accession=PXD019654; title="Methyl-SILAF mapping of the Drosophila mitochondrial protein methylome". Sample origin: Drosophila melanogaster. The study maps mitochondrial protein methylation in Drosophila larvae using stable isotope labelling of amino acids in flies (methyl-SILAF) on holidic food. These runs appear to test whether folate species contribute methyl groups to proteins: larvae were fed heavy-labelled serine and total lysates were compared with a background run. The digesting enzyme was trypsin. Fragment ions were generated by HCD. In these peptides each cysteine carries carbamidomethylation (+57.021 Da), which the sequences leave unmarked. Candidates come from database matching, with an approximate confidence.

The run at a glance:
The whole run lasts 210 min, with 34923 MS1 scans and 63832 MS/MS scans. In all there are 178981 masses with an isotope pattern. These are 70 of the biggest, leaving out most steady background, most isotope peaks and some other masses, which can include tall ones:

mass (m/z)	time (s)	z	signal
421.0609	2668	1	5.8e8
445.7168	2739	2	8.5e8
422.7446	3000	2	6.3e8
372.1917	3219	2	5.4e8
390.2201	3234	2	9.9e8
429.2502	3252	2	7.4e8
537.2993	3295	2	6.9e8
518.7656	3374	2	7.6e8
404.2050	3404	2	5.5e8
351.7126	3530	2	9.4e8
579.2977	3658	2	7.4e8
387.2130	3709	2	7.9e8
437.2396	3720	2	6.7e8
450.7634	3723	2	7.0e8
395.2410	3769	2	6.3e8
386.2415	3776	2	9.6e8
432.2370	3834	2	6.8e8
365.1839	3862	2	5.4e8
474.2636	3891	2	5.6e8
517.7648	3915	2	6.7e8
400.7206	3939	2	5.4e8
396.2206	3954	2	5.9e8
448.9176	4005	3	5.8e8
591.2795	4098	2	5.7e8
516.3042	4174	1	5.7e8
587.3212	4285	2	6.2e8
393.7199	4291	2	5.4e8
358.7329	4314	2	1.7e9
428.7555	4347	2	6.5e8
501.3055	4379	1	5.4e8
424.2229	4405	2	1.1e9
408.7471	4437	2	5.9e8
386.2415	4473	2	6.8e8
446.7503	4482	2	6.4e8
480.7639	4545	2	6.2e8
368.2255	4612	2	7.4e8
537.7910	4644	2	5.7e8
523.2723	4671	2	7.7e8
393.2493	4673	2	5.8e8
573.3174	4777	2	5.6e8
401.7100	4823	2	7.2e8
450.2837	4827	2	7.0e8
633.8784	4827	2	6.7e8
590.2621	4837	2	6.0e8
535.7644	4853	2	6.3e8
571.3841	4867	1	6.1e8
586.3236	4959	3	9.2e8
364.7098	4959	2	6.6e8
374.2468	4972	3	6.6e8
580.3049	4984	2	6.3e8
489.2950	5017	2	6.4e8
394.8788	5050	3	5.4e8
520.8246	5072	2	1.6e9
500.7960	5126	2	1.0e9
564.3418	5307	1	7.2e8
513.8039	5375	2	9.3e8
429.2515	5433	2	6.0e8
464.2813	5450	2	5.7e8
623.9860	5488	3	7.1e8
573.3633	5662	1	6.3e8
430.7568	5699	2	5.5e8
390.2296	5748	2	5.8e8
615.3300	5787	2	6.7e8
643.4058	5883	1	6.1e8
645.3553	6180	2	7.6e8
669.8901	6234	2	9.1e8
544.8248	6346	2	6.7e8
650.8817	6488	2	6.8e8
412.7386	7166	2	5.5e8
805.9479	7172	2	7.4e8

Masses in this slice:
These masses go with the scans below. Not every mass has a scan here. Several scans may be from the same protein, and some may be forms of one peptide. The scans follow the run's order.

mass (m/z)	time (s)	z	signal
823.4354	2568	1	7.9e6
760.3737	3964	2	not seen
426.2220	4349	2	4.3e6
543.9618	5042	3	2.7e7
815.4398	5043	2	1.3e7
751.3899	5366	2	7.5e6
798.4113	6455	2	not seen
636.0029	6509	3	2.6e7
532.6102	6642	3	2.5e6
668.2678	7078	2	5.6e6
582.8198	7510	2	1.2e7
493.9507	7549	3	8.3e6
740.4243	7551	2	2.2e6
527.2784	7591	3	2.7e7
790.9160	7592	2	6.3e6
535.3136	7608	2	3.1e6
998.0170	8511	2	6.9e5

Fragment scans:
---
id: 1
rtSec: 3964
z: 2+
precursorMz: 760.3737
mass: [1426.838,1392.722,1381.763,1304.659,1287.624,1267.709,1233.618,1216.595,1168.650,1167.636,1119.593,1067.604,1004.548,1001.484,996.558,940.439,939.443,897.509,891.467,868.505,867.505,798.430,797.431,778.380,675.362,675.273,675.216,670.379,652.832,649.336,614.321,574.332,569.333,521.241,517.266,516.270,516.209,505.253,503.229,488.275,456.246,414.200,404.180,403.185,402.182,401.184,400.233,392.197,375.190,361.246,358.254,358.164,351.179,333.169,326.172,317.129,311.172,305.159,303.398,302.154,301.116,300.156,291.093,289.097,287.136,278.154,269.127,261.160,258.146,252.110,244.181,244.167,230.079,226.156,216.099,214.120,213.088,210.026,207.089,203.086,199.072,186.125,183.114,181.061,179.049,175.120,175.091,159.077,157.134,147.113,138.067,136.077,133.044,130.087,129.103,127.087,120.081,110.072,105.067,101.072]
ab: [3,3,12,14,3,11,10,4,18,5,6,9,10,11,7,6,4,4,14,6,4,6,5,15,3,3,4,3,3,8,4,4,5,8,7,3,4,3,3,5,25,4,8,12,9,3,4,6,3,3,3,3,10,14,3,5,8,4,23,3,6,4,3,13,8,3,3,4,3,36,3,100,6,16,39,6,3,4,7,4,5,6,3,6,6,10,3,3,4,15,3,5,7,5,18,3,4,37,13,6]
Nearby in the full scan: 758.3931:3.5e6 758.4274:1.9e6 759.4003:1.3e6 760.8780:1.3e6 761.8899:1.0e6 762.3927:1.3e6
First choice: SQANDLIEKENMK, 0.90
Peak identities: {"y1": 147.113, "y2": 278.154, "y3": 392.197, "y4": 521.241, "y5": 649.336, "y6": 778.380, "y7": 891.467, "y8": 1004.548, "y10": 1233.618, "y11": 1304.659, "y11++": 652.832, "b2": 216.099, "b3": 287.136, "b5": 516.209, "y1-H2O": 129.103, "y1-NH3": 130.087, "y4-H2O": 503.229, "y10-NH3": 1216.595, "y11-NH3": 1287.624, "b2-NH3": 199.072, "b3-H2O": 269.127, "internal AND": 301.116, "internal ANDL": 414.200, "internal NDLI": 456.246, "immonium Q": 101.072}

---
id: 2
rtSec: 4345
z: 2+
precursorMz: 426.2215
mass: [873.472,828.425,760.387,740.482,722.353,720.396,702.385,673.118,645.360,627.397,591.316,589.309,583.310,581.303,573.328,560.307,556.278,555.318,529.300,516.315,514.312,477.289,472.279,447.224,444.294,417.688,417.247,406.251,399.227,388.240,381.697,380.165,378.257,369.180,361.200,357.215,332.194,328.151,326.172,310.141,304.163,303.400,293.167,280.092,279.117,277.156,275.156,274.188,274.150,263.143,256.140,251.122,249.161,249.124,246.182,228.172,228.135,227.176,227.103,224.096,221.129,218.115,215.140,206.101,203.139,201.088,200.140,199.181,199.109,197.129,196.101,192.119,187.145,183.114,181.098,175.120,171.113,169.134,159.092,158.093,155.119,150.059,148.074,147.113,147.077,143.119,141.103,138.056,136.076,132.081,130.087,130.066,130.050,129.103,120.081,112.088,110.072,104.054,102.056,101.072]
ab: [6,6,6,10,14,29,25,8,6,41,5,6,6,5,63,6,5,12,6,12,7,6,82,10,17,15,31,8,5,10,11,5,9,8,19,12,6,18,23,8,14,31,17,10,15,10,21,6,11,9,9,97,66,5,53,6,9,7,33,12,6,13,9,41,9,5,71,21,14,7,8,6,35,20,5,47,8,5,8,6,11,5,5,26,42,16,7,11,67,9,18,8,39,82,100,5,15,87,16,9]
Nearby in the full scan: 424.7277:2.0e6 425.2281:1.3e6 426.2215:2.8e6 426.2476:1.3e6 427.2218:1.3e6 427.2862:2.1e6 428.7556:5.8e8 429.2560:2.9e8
First choice: MFTPEVK, 0.98
Peak identities: {"y1": 147.113, "y2": 246.182, "y4": 472.279, "y5": 573.328, "y6": 720.396, "b2": 279.117, "b3": 380.165, "y1-H2O": 129.103, "y1-NH3": 130.087, "y2-H2O": 228.172, "y3-H2O": 357.215, "y5-H2O": 555.318, "y6-H2O": 702.385, "a2": 251.122, "internal TPE-H2O": 310.141, "internal PEV": 326.172, "internal TPE": 328.151, "immonium E": 102.056, "immonium M": 104.054, "immonium F": 120.081}

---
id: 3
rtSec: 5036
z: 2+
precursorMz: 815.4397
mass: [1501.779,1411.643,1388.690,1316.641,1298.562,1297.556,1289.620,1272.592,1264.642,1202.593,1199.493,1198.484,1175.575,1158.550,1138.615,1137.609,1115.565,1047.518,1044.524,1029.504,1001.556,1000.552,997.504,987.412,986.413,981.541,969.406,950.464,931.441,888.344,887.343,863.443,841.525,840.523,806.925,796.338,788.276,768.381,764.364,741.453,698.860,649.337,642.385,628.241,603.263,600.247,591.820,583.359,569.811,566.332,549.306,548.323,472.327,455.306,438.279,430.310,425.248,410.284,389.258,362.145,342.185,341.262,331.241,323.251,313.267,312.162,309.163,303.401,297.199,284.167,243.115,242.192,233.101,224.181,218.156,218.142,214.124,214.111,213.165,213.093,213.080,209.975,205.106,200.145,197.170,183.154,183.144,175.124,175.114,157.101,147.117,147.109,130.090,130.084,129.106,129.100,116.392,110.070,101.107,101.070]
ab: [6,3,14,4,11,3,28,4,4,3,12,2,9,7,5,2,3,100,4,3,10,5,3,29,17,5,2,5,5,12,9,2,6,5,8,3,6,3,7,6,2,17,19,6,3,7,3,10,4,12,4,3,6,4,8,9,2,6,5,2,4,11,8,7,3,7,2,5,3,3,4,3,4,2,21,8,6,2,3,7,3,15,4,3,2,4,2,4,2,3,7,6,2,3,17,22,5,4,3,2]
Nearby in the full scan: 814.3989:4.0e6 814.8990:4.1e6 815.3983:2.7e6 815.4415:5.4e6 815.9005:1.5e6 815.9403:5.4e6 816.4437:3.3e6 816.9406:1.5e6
First choice: KLVNQPSVDMELTR, 0.99
Peak identities: {"y5": 649.337, "y6": 764.364, "y8": 950.464, "y9": 1047.518, "y10": 1175.575, "y11": 1289.620, "y12": 1388.690, "y13": 1501.779, "b5": 583.359, "b9": 981.541, "y9-H2O": 1029.504, "y10-NH3": 1158.550, "y11-NH3": 1272.592, "b5-NH3": 566.332, "b8-NH3++": 425.248, "a1": 101.107, "precursor-NH3++": 806.925, "immonium Q": 101.070}

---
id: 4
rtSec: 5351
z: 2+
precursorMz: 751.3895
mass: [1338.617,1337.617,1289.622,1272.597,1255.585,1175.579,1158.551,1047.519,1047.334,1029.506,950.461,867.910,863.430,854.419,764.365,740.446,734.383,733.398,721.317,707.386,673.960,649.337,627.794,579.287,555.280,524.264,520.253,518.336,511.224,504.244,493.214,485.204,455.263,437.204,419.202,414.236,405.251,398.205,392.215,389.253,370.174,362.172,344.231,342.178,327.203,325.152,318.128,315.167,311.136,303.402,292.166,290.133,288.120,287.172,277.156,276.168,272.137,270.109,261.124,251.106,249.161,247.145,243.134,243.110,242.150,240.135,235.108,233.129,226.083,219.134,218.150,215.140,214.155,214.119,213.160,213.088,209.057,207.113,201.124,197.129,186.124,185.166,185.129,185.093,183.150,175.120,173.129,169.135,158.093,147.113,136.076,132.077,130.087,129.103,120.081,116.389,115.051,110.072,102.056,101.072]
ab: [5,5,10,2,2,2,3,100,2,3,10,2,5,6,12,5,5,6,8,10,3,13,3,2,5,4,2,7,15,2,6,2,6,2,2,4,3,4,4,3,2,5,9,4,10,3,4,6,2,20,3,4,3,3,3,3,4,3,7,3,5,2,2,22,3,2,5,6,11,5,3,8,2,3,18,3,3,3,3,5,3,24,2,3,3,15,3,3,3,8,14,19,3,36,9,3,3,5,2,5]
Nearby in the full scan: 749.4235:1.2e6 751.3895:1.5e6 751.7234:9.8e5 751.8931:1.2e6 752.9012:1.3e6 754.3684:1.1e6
Against scan 3, the neutral mass is about 128.10 Da lighter. The peaks in common include scan 3's y5, y6, y8, y9, y10 and y11. Shifted by that mass: that scan's b5 to 455.263 (b4 here).
First choice: LVNQPSVDMELTR, 0.99
Peak identities: {"y1": 175.120, "y2": 276.168, "y3": 389.253, "y5": 649.337, "y6": 764.365, "y7": 863.430, "y8": 950.461, "y9": 1047.519, "y9++": 524.264, "y10": 1175.579, "y11": 1289.622, "b2": 213.160, "b3": 327.203, "b4": 455.263, "y1-NH3": 158.093, "y9-H2O": 1029.506, "y10-NH3": 1158.551, "y10-H2O++": 579.287, "y11-NH3": 1272.597, "a2": 185.166, "internal VNQ": 342.178, "immonium Q": 101.072, "immonium E": 102.056}

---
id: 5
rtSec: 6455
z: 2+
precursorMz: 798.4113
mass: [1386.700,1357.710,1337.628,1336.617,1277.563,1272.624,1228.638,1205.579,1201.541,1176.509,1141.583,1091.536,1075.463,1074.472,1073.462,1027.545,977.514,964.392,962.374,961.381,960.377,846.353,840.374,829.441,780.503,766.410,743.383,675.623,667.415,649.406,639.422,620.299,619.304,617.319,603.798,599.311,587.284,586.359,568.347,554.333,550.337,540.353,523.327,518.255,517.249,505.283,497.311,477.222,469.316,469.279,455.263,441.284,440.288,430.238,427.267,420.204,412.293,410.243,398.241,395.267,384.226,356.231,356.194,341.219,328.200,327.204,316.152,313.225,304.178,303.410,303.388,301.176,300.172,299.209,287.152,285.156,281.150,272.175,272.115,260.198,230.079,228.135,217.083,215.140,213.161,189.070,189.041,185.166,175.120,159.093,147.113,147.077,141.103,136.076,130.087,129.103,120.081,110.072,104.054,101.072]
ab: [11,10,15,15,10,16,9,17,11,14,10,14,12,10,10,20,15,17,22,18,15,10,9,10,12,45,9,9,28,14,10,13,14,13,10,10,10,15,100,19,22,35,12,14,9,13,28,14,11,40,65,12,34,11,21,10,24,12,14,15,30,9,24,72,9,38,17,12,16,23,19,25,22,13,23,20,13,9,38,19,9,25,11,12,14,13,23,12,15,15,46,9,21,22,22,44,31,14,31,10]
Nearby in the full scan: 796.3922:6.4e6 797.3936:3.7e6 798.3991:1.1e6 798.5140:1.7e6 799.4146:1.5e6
First choice: FRPAM(ox)PLFDNMIK, 0.99
Peak identities: {"y1": 147.113, "y2": 260.198, "y4": 505.283, "y8": 977.514, "b2": 304.178, "b5": 619.304, "b7": 829.441, "b9": 1091.536, "b10": 1205.579, "b11": 1336.617, "y1-H2O": 129.103, "y1-NH3": 130.087, "y11-CH4SO": 1228.638, "b2-NH3": 287.152, "b9-CH4SO": 1027.545, "b10-CH4SO": 1141.583, "b11-CH4SO": 1272.624, "precursor-CH4SO++": 766.410, "immonium M": 104.054, "immonium F": 120.081, "b11 13C": 1337.628}

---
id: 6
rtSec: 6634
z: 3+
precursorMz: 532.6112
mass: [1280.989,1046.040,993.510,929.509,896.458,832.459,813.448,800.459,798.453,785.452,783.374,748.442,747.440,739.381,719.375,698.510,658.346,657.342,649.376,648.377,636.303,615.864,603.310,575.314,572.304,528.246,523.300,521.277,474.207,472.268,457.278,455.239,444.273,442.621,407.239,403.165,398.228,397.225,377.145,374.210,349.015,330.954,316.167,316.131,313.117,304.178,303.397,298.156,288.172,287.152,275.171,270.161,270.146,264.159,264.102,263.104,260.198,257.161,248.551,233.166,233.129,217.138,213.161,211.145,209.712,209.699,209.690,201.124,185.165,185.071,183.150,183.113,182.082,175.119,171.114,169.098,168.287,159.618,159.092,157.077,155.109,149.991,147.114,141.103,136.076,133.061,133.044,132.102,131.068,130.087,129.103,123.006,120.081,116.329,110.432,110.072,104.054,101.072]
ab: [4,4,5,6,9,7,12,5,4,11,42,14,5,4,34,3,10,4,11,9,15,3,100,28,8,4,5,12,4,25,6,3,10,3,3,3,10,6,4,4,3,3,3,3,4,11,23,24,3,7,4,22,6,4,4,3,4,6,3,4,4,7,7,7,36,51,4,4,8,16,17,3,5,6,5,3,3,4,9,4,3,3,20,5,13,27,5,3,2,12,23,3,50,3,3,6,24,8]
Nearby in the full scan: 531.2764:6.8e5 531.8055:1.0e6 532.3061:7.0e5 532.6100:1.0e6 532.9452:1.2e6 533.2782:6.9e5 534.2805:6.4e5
Same neutral mass as scan 5, at another charge, but 3 min later. A modification may sit on another residue here, which would move the fragments between the two sites. The peaks in common include that scan's b2, y1 and y2.
First choice: FRPAMPLFDNM(ox)IK, 0.99
Peak identities: {"y1": 147.114, "y2": 260.198, "y3": 407.239, "y4": 521.277, "y5": 636.303, "y6": 783.374, "y7": 896.458, "y8": 993.510, "b2": 304.178, "b4": 472.268, "b5": 603.310, "b7": 813.448, "y1-H2O": 129.103, "y1-NH3": 130.087, "y4-CH4SO": 457.278, "y5-CH4SO": 572.304, "y6-CH4SO": 719.375, "y7-CH4SO": 832.459, "y8-CH4SO": 929.509, "b2-NH3": 287.152, "b4-NH3": 455.239, "a4": 444.273, "a5": 575.314, "a7": 785.452, "internal FDN": 377.145, "internal PAMPLF": 657.342, "immonium M": 104.054, "immonium F": 120.081}

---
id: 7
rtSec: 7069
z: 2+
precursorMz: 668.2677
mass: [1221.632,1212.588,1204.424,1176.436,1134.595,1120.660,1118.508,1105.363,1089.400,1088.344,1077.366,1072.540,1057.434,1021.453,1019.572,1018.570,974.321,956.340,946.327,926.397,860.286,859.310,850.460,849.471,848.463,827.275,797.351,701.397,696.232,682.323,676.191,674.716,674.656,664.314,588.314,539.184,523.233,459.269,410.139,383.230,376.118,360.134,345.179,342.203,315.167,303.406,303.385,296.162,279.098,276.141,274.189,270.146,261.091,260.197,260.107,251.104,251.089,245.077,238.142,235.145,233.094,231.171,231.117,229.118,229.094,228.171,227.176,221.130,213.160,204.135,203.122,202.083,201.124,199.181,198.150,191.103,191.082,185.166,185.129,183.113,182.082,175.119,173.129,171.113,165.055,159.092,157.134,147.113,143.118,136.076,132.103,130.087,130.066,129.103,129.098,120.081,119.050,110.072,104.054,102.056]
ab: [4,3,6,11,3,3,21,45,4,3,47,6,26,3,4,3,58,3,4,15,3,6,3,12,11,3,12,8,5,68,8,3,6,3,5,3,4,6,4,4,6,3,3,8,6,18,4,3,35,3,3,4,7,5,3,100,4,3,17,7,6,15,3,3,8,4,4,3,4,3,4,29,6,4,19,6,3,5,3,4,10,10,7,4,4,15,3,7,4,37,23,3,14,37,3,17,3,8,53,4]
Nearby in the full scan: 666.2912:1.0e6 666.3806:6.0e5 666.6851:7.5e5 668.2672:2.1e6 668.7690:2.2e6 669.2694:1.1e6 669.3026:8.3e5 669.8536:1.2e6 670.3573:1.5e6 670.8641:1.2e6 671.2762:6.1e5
First choice: DYMEDPSNMVL, carrying a sodium ion in place of a proton (+21.982 Da) at an undetermined site, 0.90
Peak identities: {"y1": 132.103, "y2": 231.171, "y7": 797.351, "y8": 926.397, "y9": 1057.434, "b2": 279.098, "b3": 410.139, "b4": 539.184, "b5": 676.191, "b7": 860.286, "b8": 974.321, "b9": 1105.363, "b10": 1204.424, "y2-H2O": 213.160, "b2-H2O": 261.091, "b9-NH3": 1088.344, "a2": 251.104, "a8": 946.327, "a9": 1077.366, "a10": 1176.436, "internal SN": 202.083, "internal MV-CO": 203.122, "internal MV": 231.117, "immonium E": 102.056, "immonium M": 104.054, "immonium Y": 136.076}

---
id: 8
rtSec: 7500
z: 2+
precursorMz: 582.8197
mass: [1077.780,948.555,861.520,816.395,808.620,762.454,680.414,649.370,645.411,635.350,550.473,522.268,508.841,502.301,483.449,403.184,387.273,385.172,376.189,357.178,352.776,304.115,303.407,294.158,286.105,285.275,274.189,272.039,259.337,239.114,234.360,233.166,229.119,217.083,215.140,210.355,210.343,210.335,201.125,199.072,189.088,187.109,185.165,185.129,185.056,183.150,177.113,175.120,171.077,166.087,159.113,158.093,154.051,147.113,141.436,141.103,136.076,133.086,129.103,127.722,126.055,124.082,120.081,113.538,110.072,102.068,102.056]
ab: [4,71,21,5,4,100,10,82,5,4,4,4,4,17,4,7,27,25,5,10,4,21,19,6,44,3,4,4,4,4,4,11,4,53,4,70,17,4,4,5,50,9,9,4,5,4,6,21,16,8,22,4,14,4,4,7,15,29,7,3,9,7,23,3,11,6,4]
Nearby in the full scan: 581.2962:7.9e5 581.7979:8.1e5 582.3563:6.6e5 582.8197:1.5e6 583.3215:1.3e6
First choice: SESVIFDLVR, 0.99
Peak identities: {"y1": 175.120, "y2": 274.189, "y3": 387.273, "y4": 502.301, "y5": 649.370, "y6": 762.454, "y7": 861.520, "y8": 948.555, "b2": 217.083, "b3": 304.115, "b4": 403.184, "y1-NH3": 158.093, "b2-H2O": 199.072, "b3-H2O": 286.105, "b4-H2O": 385.172, "a2": 189.088, "internal SV-CO": 159.113, "internal SV": 187.109, "internal DL-CO": 201.125, "internal DL": 229.119, "internal IFD": 376.189, "immonium E": 102.056, "immonium F": 120.081}

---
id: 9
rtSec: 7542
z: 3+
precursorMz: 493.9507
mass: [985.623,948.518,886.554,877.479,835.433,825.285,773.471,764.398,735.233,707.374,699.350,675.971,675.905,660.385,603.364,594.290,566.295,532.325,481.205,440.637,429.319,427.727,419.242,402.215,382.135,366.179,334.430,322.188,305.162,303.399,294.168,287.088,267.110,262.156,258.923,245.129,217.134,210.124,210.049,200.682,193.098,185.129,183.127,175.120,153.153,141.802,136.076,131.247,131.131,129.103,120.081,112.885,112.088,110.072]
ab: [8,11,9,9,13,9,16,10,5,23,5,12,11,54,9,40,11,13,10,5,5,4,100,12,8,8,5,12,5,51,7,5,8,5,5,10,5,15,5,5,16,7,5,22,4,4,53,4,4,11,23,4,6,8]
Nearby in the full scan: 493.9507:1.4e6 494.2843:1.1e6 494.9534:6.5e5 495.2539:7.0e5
First choice: IDEHVILGALPFR, 0.99
Peak identities: {"y1": 175.120, "y2": 322.188, "y3": 419.242, "y3++": 210.124, "y4": 532.325, "y5": 603.364, "y6": 660.385, "y7": 773.471, "y8": 886.554, "y9": 985.623, "b5": 594.290, "b6": 707.374, "b8": 877.479, "b9": 948.518, "y2-NH3": 305.162, "y3-NH3": 402.215, "a5": 566.295, "internal AL": 185.129, "internal PF-CO": 217.134, "internal PF": 245.129, "internal EH": 267.110, "internal EHV": 366.179, "internal DEH": 382.135, "internal DEHV": 481.205, "immonium H": 110.072, "immonium R-NH3": 112.088, "immonium F": 120.081}

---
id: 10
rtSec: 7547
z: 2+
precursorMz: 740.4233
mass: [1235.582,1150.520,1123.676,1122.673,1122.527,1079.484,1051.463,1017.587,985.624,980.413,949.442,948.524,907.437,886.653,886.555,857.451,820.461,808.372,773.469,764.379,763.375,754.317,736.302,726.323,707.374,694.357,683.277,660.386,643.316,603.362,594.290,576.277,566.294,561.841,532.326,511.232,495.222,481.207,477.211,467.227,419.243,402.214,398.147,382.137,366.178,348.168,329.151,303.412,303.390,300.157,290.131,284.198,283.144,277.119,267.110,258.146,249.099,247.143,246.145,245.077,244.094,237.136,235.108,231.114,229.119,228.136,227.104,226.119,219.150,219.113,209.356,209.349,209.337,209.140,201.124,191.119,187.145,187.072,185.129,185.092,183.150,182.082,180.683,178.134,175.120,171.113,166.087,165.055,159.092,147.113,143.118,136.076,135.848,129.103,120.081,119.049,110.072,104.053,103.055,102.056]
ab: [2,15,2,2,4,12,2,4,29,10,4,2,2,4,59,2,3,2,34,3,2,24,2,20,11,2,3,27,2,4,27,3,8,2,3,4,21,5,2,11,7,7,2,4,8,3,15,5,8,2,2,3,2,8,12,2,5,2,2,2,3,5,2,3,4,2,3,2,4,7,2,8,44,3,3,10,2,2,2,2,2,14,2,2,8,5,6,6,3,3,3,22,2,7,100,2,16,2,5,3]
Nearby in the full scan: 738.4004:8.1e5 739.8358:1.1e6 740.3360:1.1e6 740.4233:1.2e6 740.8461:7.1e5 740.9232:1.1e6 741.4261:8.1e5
The same neutral mass as scan 9, in a different charge state and at about the same time. The peaks in common include that scan's y1, y3, y4, y5, y6, y7, y8 and y9.
First choice: IDEHVILGALPFR, 0.99
Peak identities: {"y1": 175.120, "y3": 419.243, "y4": 532.326, "y5": 603.362, "y6": 660.386, "y7": 773.469, "y8": 886.555, "y9": 985.624, "y10": 1122.673, "y10++": 561.841, "b2": 229.119, "b4": 495.222, "b5": 594.290, "b6": 707.374, "b7": 820.461, "b9": 948.524, "y3-NH3": 402.214, "b4-H2O": 477.211, "b5-H2O": 576.277, "a2": 201.124, "a4": 467.227, "a5": 566.294, "internal LG-CO": 143.118, "internal LG": 171.113, "internal AL": 185.129, "internal HV-CO": 209.140, "internal HV": 237.136, "internal DE": 245.077, "internal EH-H2O": 249.099, "internal EH": 267.110, "internal ILG": 284.198, "internal EHV-H2O": 348.168, "internal EHV": 366.178, "internal DEH": 382.137, "internal DEHV": 481.207, "immonium E": 102.056, "immonium H": 110.072, "immonium F": 120.081, "y10 13C": 1123.676}

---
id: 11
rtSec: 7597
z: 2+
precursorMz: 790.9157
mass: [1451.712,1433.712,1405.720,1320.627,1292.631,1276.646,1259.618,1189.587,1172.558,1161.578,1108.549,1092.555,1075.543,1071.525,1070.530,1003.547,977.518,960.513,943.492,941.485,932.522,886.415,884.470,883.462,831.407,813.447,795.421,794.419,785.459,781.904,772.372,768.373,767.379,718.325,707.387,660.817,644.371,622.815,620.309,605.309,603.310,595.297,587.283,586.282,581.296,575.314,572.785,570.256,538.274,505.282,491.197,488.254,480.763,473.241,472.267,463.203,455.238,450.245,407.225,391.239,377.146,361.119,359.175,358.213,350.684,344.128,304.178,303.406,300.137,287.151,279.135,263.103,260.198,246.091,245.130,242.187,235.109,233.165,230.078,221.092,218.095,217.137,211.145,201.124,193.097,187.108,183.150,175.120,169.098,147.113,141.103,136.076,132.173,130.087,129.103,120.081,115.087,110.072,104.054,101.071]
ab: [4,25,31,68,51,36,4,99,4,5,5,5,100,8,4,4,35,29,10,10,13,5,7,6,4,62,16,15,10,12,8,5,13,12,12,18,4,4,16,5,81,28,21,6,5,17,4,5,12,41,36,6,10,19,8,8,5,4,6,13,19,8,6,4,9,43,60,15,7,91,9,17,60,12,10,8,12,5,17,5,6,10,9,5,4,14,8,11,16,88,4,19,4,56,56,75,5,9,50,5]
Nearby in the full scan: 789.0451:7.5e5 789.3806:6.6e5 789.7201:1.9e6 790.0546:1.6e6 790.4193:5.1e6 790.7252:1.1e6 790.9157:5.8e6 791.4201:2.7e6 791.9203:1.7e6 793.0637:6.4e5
First choice: FRPAMPLFDNMIK via the M+1 peak, 0.99
Peak identities: {"y1": 147.113, "y2": 260.198, "y3": 391.239, "y4": 505.282, "y5": 620.309, "y6": 767.379, "y8": 977.518, "y9": 1108.549, "y11": 1276.646, "b2": 304.178, "b4": 472.267, "b5": 603.310, "b6++": 350.684, "b7": 813.447, "b7++": 407.225, "b8": 960.513, "b8++": 480.763, "b9": 1075.543, "b9++": 538.274, "b10": 1189.587, "b10++": 595.297, "b11": 1320.627, "b11++": 660.817, "b12": 1433.712, "y1-H2O": 129.103, "y1-NH3": 130.087, "y2-H2O": 242.187, "y4-NH3": 488.254, "y10-H2O": 1161.578, "y10-H2O++": 581.296, "y11-NH3": 1259.618, "b2-NH3": 287.151, "b4-NH3": 455.238, "b5-NH3": 586.282, "b8-NH3": 943.492, "b10-NH3": 1172.558, "a5": 575.314, "a8": 932.522, "a11": 1292.631, "a12": 1405.720, "precursor-NH3++": 781.904, "internal PA-CO": 141.103, "internal PA": 169.098, "internal PL-CO": 183.150, "internal PL": 211.145, "internal NM-CO": 218.095, "internal DN": 230.078, "internal FD-CO": 235.109, "internal NM": 246.091, "internal FD": 263.103, "internal PAM": 300.137, "internal PLF": 358.213, "internal NMI": 359.175, "internal DNM": 361.119, "internal FDN": 377.146, "internal PLFD": 473.241, "internal PLFDN": 587.283, "internal PLFDNM": 718.325, "immonium M": 104.054, "immonium F": 120.081}

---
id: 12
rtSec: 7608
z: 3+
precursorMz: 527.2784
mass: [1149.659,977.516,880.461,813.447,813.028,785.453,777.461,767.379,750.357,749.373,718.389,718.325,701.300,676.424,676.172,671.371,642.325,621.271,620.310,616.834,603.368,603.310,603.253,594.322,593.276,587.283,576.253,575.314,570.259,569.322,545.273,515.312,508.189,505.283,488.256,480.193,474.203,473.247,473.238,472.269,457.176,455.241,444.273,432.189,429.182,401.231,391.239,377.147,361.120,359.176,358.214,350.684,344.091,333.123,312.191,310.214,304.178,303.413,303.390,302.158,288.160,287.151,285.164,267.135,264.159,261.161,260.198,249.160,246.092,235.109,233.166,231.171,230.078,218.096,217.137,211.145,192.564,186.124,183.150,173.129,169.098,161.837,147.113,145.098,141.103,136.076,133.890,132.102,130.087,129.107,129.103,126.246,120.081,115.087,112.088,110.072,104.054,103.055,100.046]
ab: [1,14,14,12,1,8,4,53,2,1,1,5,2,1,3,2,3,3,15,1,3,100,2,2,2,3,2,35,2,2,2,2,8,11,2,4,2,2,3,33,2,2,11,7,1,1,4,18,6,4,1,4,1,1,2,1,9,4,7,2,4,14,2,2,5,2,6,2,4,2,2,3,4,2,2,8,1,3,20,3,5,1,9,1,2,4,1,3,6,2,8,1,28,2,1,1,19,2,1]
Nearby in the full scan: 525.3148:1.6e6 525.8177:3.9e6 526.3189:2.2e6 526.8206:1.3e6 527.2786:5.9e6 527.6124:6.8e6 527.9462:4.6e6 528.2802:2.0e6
Compared with scan 5, the neutral mass is about 15.99 Da lighter. The peaks in common include scan 5's b2, y1, y2, y4 and y8. Shifted by that mass: that scan's b5 to 603.310, b7 to 813.447.
First choice: FRPAMPLFDNMIK, 0.99
Peak identities: {"y1": 147.113, "y2": 260.198, "y3": 391.239, "y4": 505.283, "y5": 620.310, "y6": 767.379, "y7": 880.461, "y8": 977.516, "b2": 304.178, "b3": 401.231, "b4": 472.269, "b5": 603.310, "b5++": 302.158, "b6++": 350.684, "b7": 813.447, "y1-H2O": 129.103, "y1-NH3": 130.087, "y4-NH3": 488.256, "y6-H2O": 749.373, "y6-NH3": 750.357, "b2-NH3": 287.151, "b4-NH3": 455.241, "a4": 444.273, "a5": 575.314, "a7": 785.453, "internal PA-CO": 141.103, "internal PA": 169.098, "internal PL-CO": 183.150, "internal PL": 211.145, "internal NM-CO": 218.096, "internal DN": 230.078, "internal LF-CO": 233.166, "internal NM": 246.092, "internal LF": 261.161, "internal PLF": 358.214, "internal NMI": 359.176, "internal DNM": 361.120, "internal FDN": 377.147, "internal PLFD": 473.238, "internal DNMI": 474.203, "internal FDNM": 508.189, "internal PLFDN": 587.283, "internal PLFDNM": 718.325, "immonium M": 104.054, "immonium R-NH3": 112.088, "immonium F": 120.081}

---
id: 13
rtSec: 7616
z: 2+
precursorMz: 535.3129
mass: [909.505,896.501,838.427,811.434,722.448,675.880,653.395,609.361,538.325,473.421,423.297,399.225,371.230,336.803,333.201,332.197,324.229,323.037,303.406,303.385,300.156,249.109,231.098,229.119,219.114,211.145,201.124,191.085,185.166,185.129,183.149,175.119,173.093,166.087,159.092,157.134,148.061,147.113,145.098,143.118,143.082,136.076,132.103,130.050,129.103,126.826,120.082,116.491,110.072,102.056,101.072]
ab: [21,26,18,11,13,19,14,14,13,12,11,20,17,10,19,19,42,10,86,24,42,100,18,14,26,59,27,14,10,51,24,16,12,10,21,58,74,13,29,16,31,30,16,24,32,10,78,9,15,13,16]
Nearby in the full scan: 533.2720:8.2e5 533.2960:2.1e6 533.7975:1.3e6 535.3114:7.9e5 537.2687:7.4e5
First choice: ALDVPLIVTE, 0.99
Peak identities: {"y1": 148.061, "y2": 249.109, "b2": 185.129, "b3": 300.156, "b4": 399.225, "b6": 609.361, "b7": 722.448, "y1-H2O": 130.050, "y2-H2O": 231.098, "y6-H2O": 653.395, "a2": 157.134, "a4": 371.230, "internal PLI": 324.229, "internal VPLI": 423.297, "immonium E": 102.056}

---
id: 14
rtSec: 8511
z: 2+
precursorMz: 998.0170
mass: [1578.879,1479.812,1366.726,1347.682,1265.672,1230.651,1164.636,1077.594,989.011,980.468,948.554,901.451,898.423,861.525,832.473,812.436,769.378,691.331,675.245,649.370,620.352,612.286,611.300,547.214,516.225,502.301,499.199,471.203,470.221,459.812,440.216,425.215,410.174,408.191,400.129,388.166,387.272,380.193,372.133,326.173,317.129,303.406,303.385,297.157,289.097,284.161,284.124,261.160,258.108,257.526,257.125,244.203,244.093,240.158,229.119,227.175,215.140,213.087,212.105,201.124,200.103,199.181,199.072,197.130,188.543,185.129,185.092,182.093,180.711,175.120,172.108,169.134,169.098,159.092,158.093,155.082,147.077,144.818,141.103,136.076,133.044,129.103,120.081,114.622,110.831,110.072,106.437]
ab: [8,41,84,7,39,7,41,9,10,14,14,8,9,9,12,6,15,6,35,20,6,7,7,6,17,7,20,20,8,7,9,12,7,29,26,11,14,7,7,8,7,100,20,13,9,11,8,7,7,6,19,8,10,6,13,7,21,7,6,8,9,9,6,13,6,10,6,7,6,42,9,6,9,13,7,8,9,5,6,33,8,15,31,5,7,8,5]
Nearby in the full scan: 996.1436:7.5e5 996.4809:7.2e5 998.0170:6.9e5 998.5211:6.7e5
Relative to scan 8, this peptide measures about 830.39 Da heavier. Recurring here: that scan's y1, y3, y4, y5, y7 and y8.
First choice: QAGCVITTSESVIFDLVR, 0.99
Peak identities: {"y1": 175.120, "y3": 387.272, "y4": 502.301, "y5": 649.370, "y7": 861.525, "y8": 948.554, "y9": 1077.594, "y10": 1164.636, "y11": 1265.672, "y12": 1366.726, "y13": 1479.812, "y14": 1578.879, "b2": 200.103, "b3": 257.125, "b5": 516.225, "y1-NH3": 158.093, "b2-H2O": 182.093, "b4-NH3": 400.129, "b5-NH3": 499.199, "b6-H2O": 611.300, "b6-NH3": 612.286, "a2": 172.108, "precursor-H2O++": 989.011, "internal IT-H2O": 197.130, "internal DL-CO": 201.124, "internal IT": 215.140, "internal DL": 229.119, "internal IF": 261.160, "internal AGC": 289.097, "internal GCV": 317.129, "internal AGCV": 388.166, "immonium F": 120.081, "immonium C(cam)": 133.044}

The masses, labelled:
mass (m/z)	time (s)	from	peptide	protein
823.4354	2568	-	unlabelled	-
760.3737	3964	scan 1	SQANDLIEKENMK	PTPMT1
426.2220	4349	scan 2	MFTPEVK	Isochorismatase domain-containing protein 1 (Q9W127)
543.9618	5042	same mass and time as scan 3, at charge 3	KLVNQPSVDMELTR	Isochorismatase domain-containing protein 1 (Q9W127)
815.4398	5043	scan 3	KLVNQPSVDMELTR	Isochorismatase domain-containing protein 1 (Q9W127)
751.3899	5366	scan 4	LVNQPSVDMELTR	Isochorismatase domain-containing protein 1 (Q9W127)
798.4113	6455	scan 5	FRPAM(ox)PLFDNMIK	Isochorismatase domain-containing protein 1 (Q9W127)
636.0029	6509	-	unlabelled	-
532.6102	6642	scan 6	FRPAMPLFDNM(ox)IK	Isochorismatase domain-containing protein 1 (Q9W127)
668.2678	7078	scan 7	DYMEDPSNMVL + a sodium ion in place of a proton (+21.982 Da) (site open)	Dlat
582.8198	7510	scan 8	SESVIFDLVR	Isochorismatase domain-containing protein 1 (Q9W127)
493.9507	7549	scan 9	IDEHVILGALPFR	PTPMT1
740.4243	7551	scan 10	IDEHVILGALPFR	PTPMT1
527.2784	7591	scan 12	FRPAMPLFDNMIK	Isochorismatase domain-containing protein 1 (Q9W127)
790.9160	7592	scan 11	FRPAMPLFDNMIK via the M+1 peak	Isochorismatase domain-containing protein 1 (Q9W127)
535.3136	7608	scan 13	ALDVPLIVTE	Isochorismatase domain-containing protein 1 (Q9W127)
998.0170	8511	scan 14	QAGCVITTSESVIFDLVR	Isochorismatase domain-containing protein 1 (Q9W127)

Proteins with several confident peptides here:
- Scans 1, 9 and 10: 2 peptides of Phosphatidylglycerophosphatase and protein-tyrosine phosphatase 1 (PTPMT1, Q86BN8). These scans cover residues 35-60 of its 200 residues.
- Scans 2, 3, 4, 5, 6, 8, 11, 12, 13 and 14: 7 peptides of Isochorismatase domain-containing protein 1 (Dmel\CG3663, Q9W127). These scans cover residues 24-36, 47-56, 85-91, 154-171 and 183-196 of its 208 residues.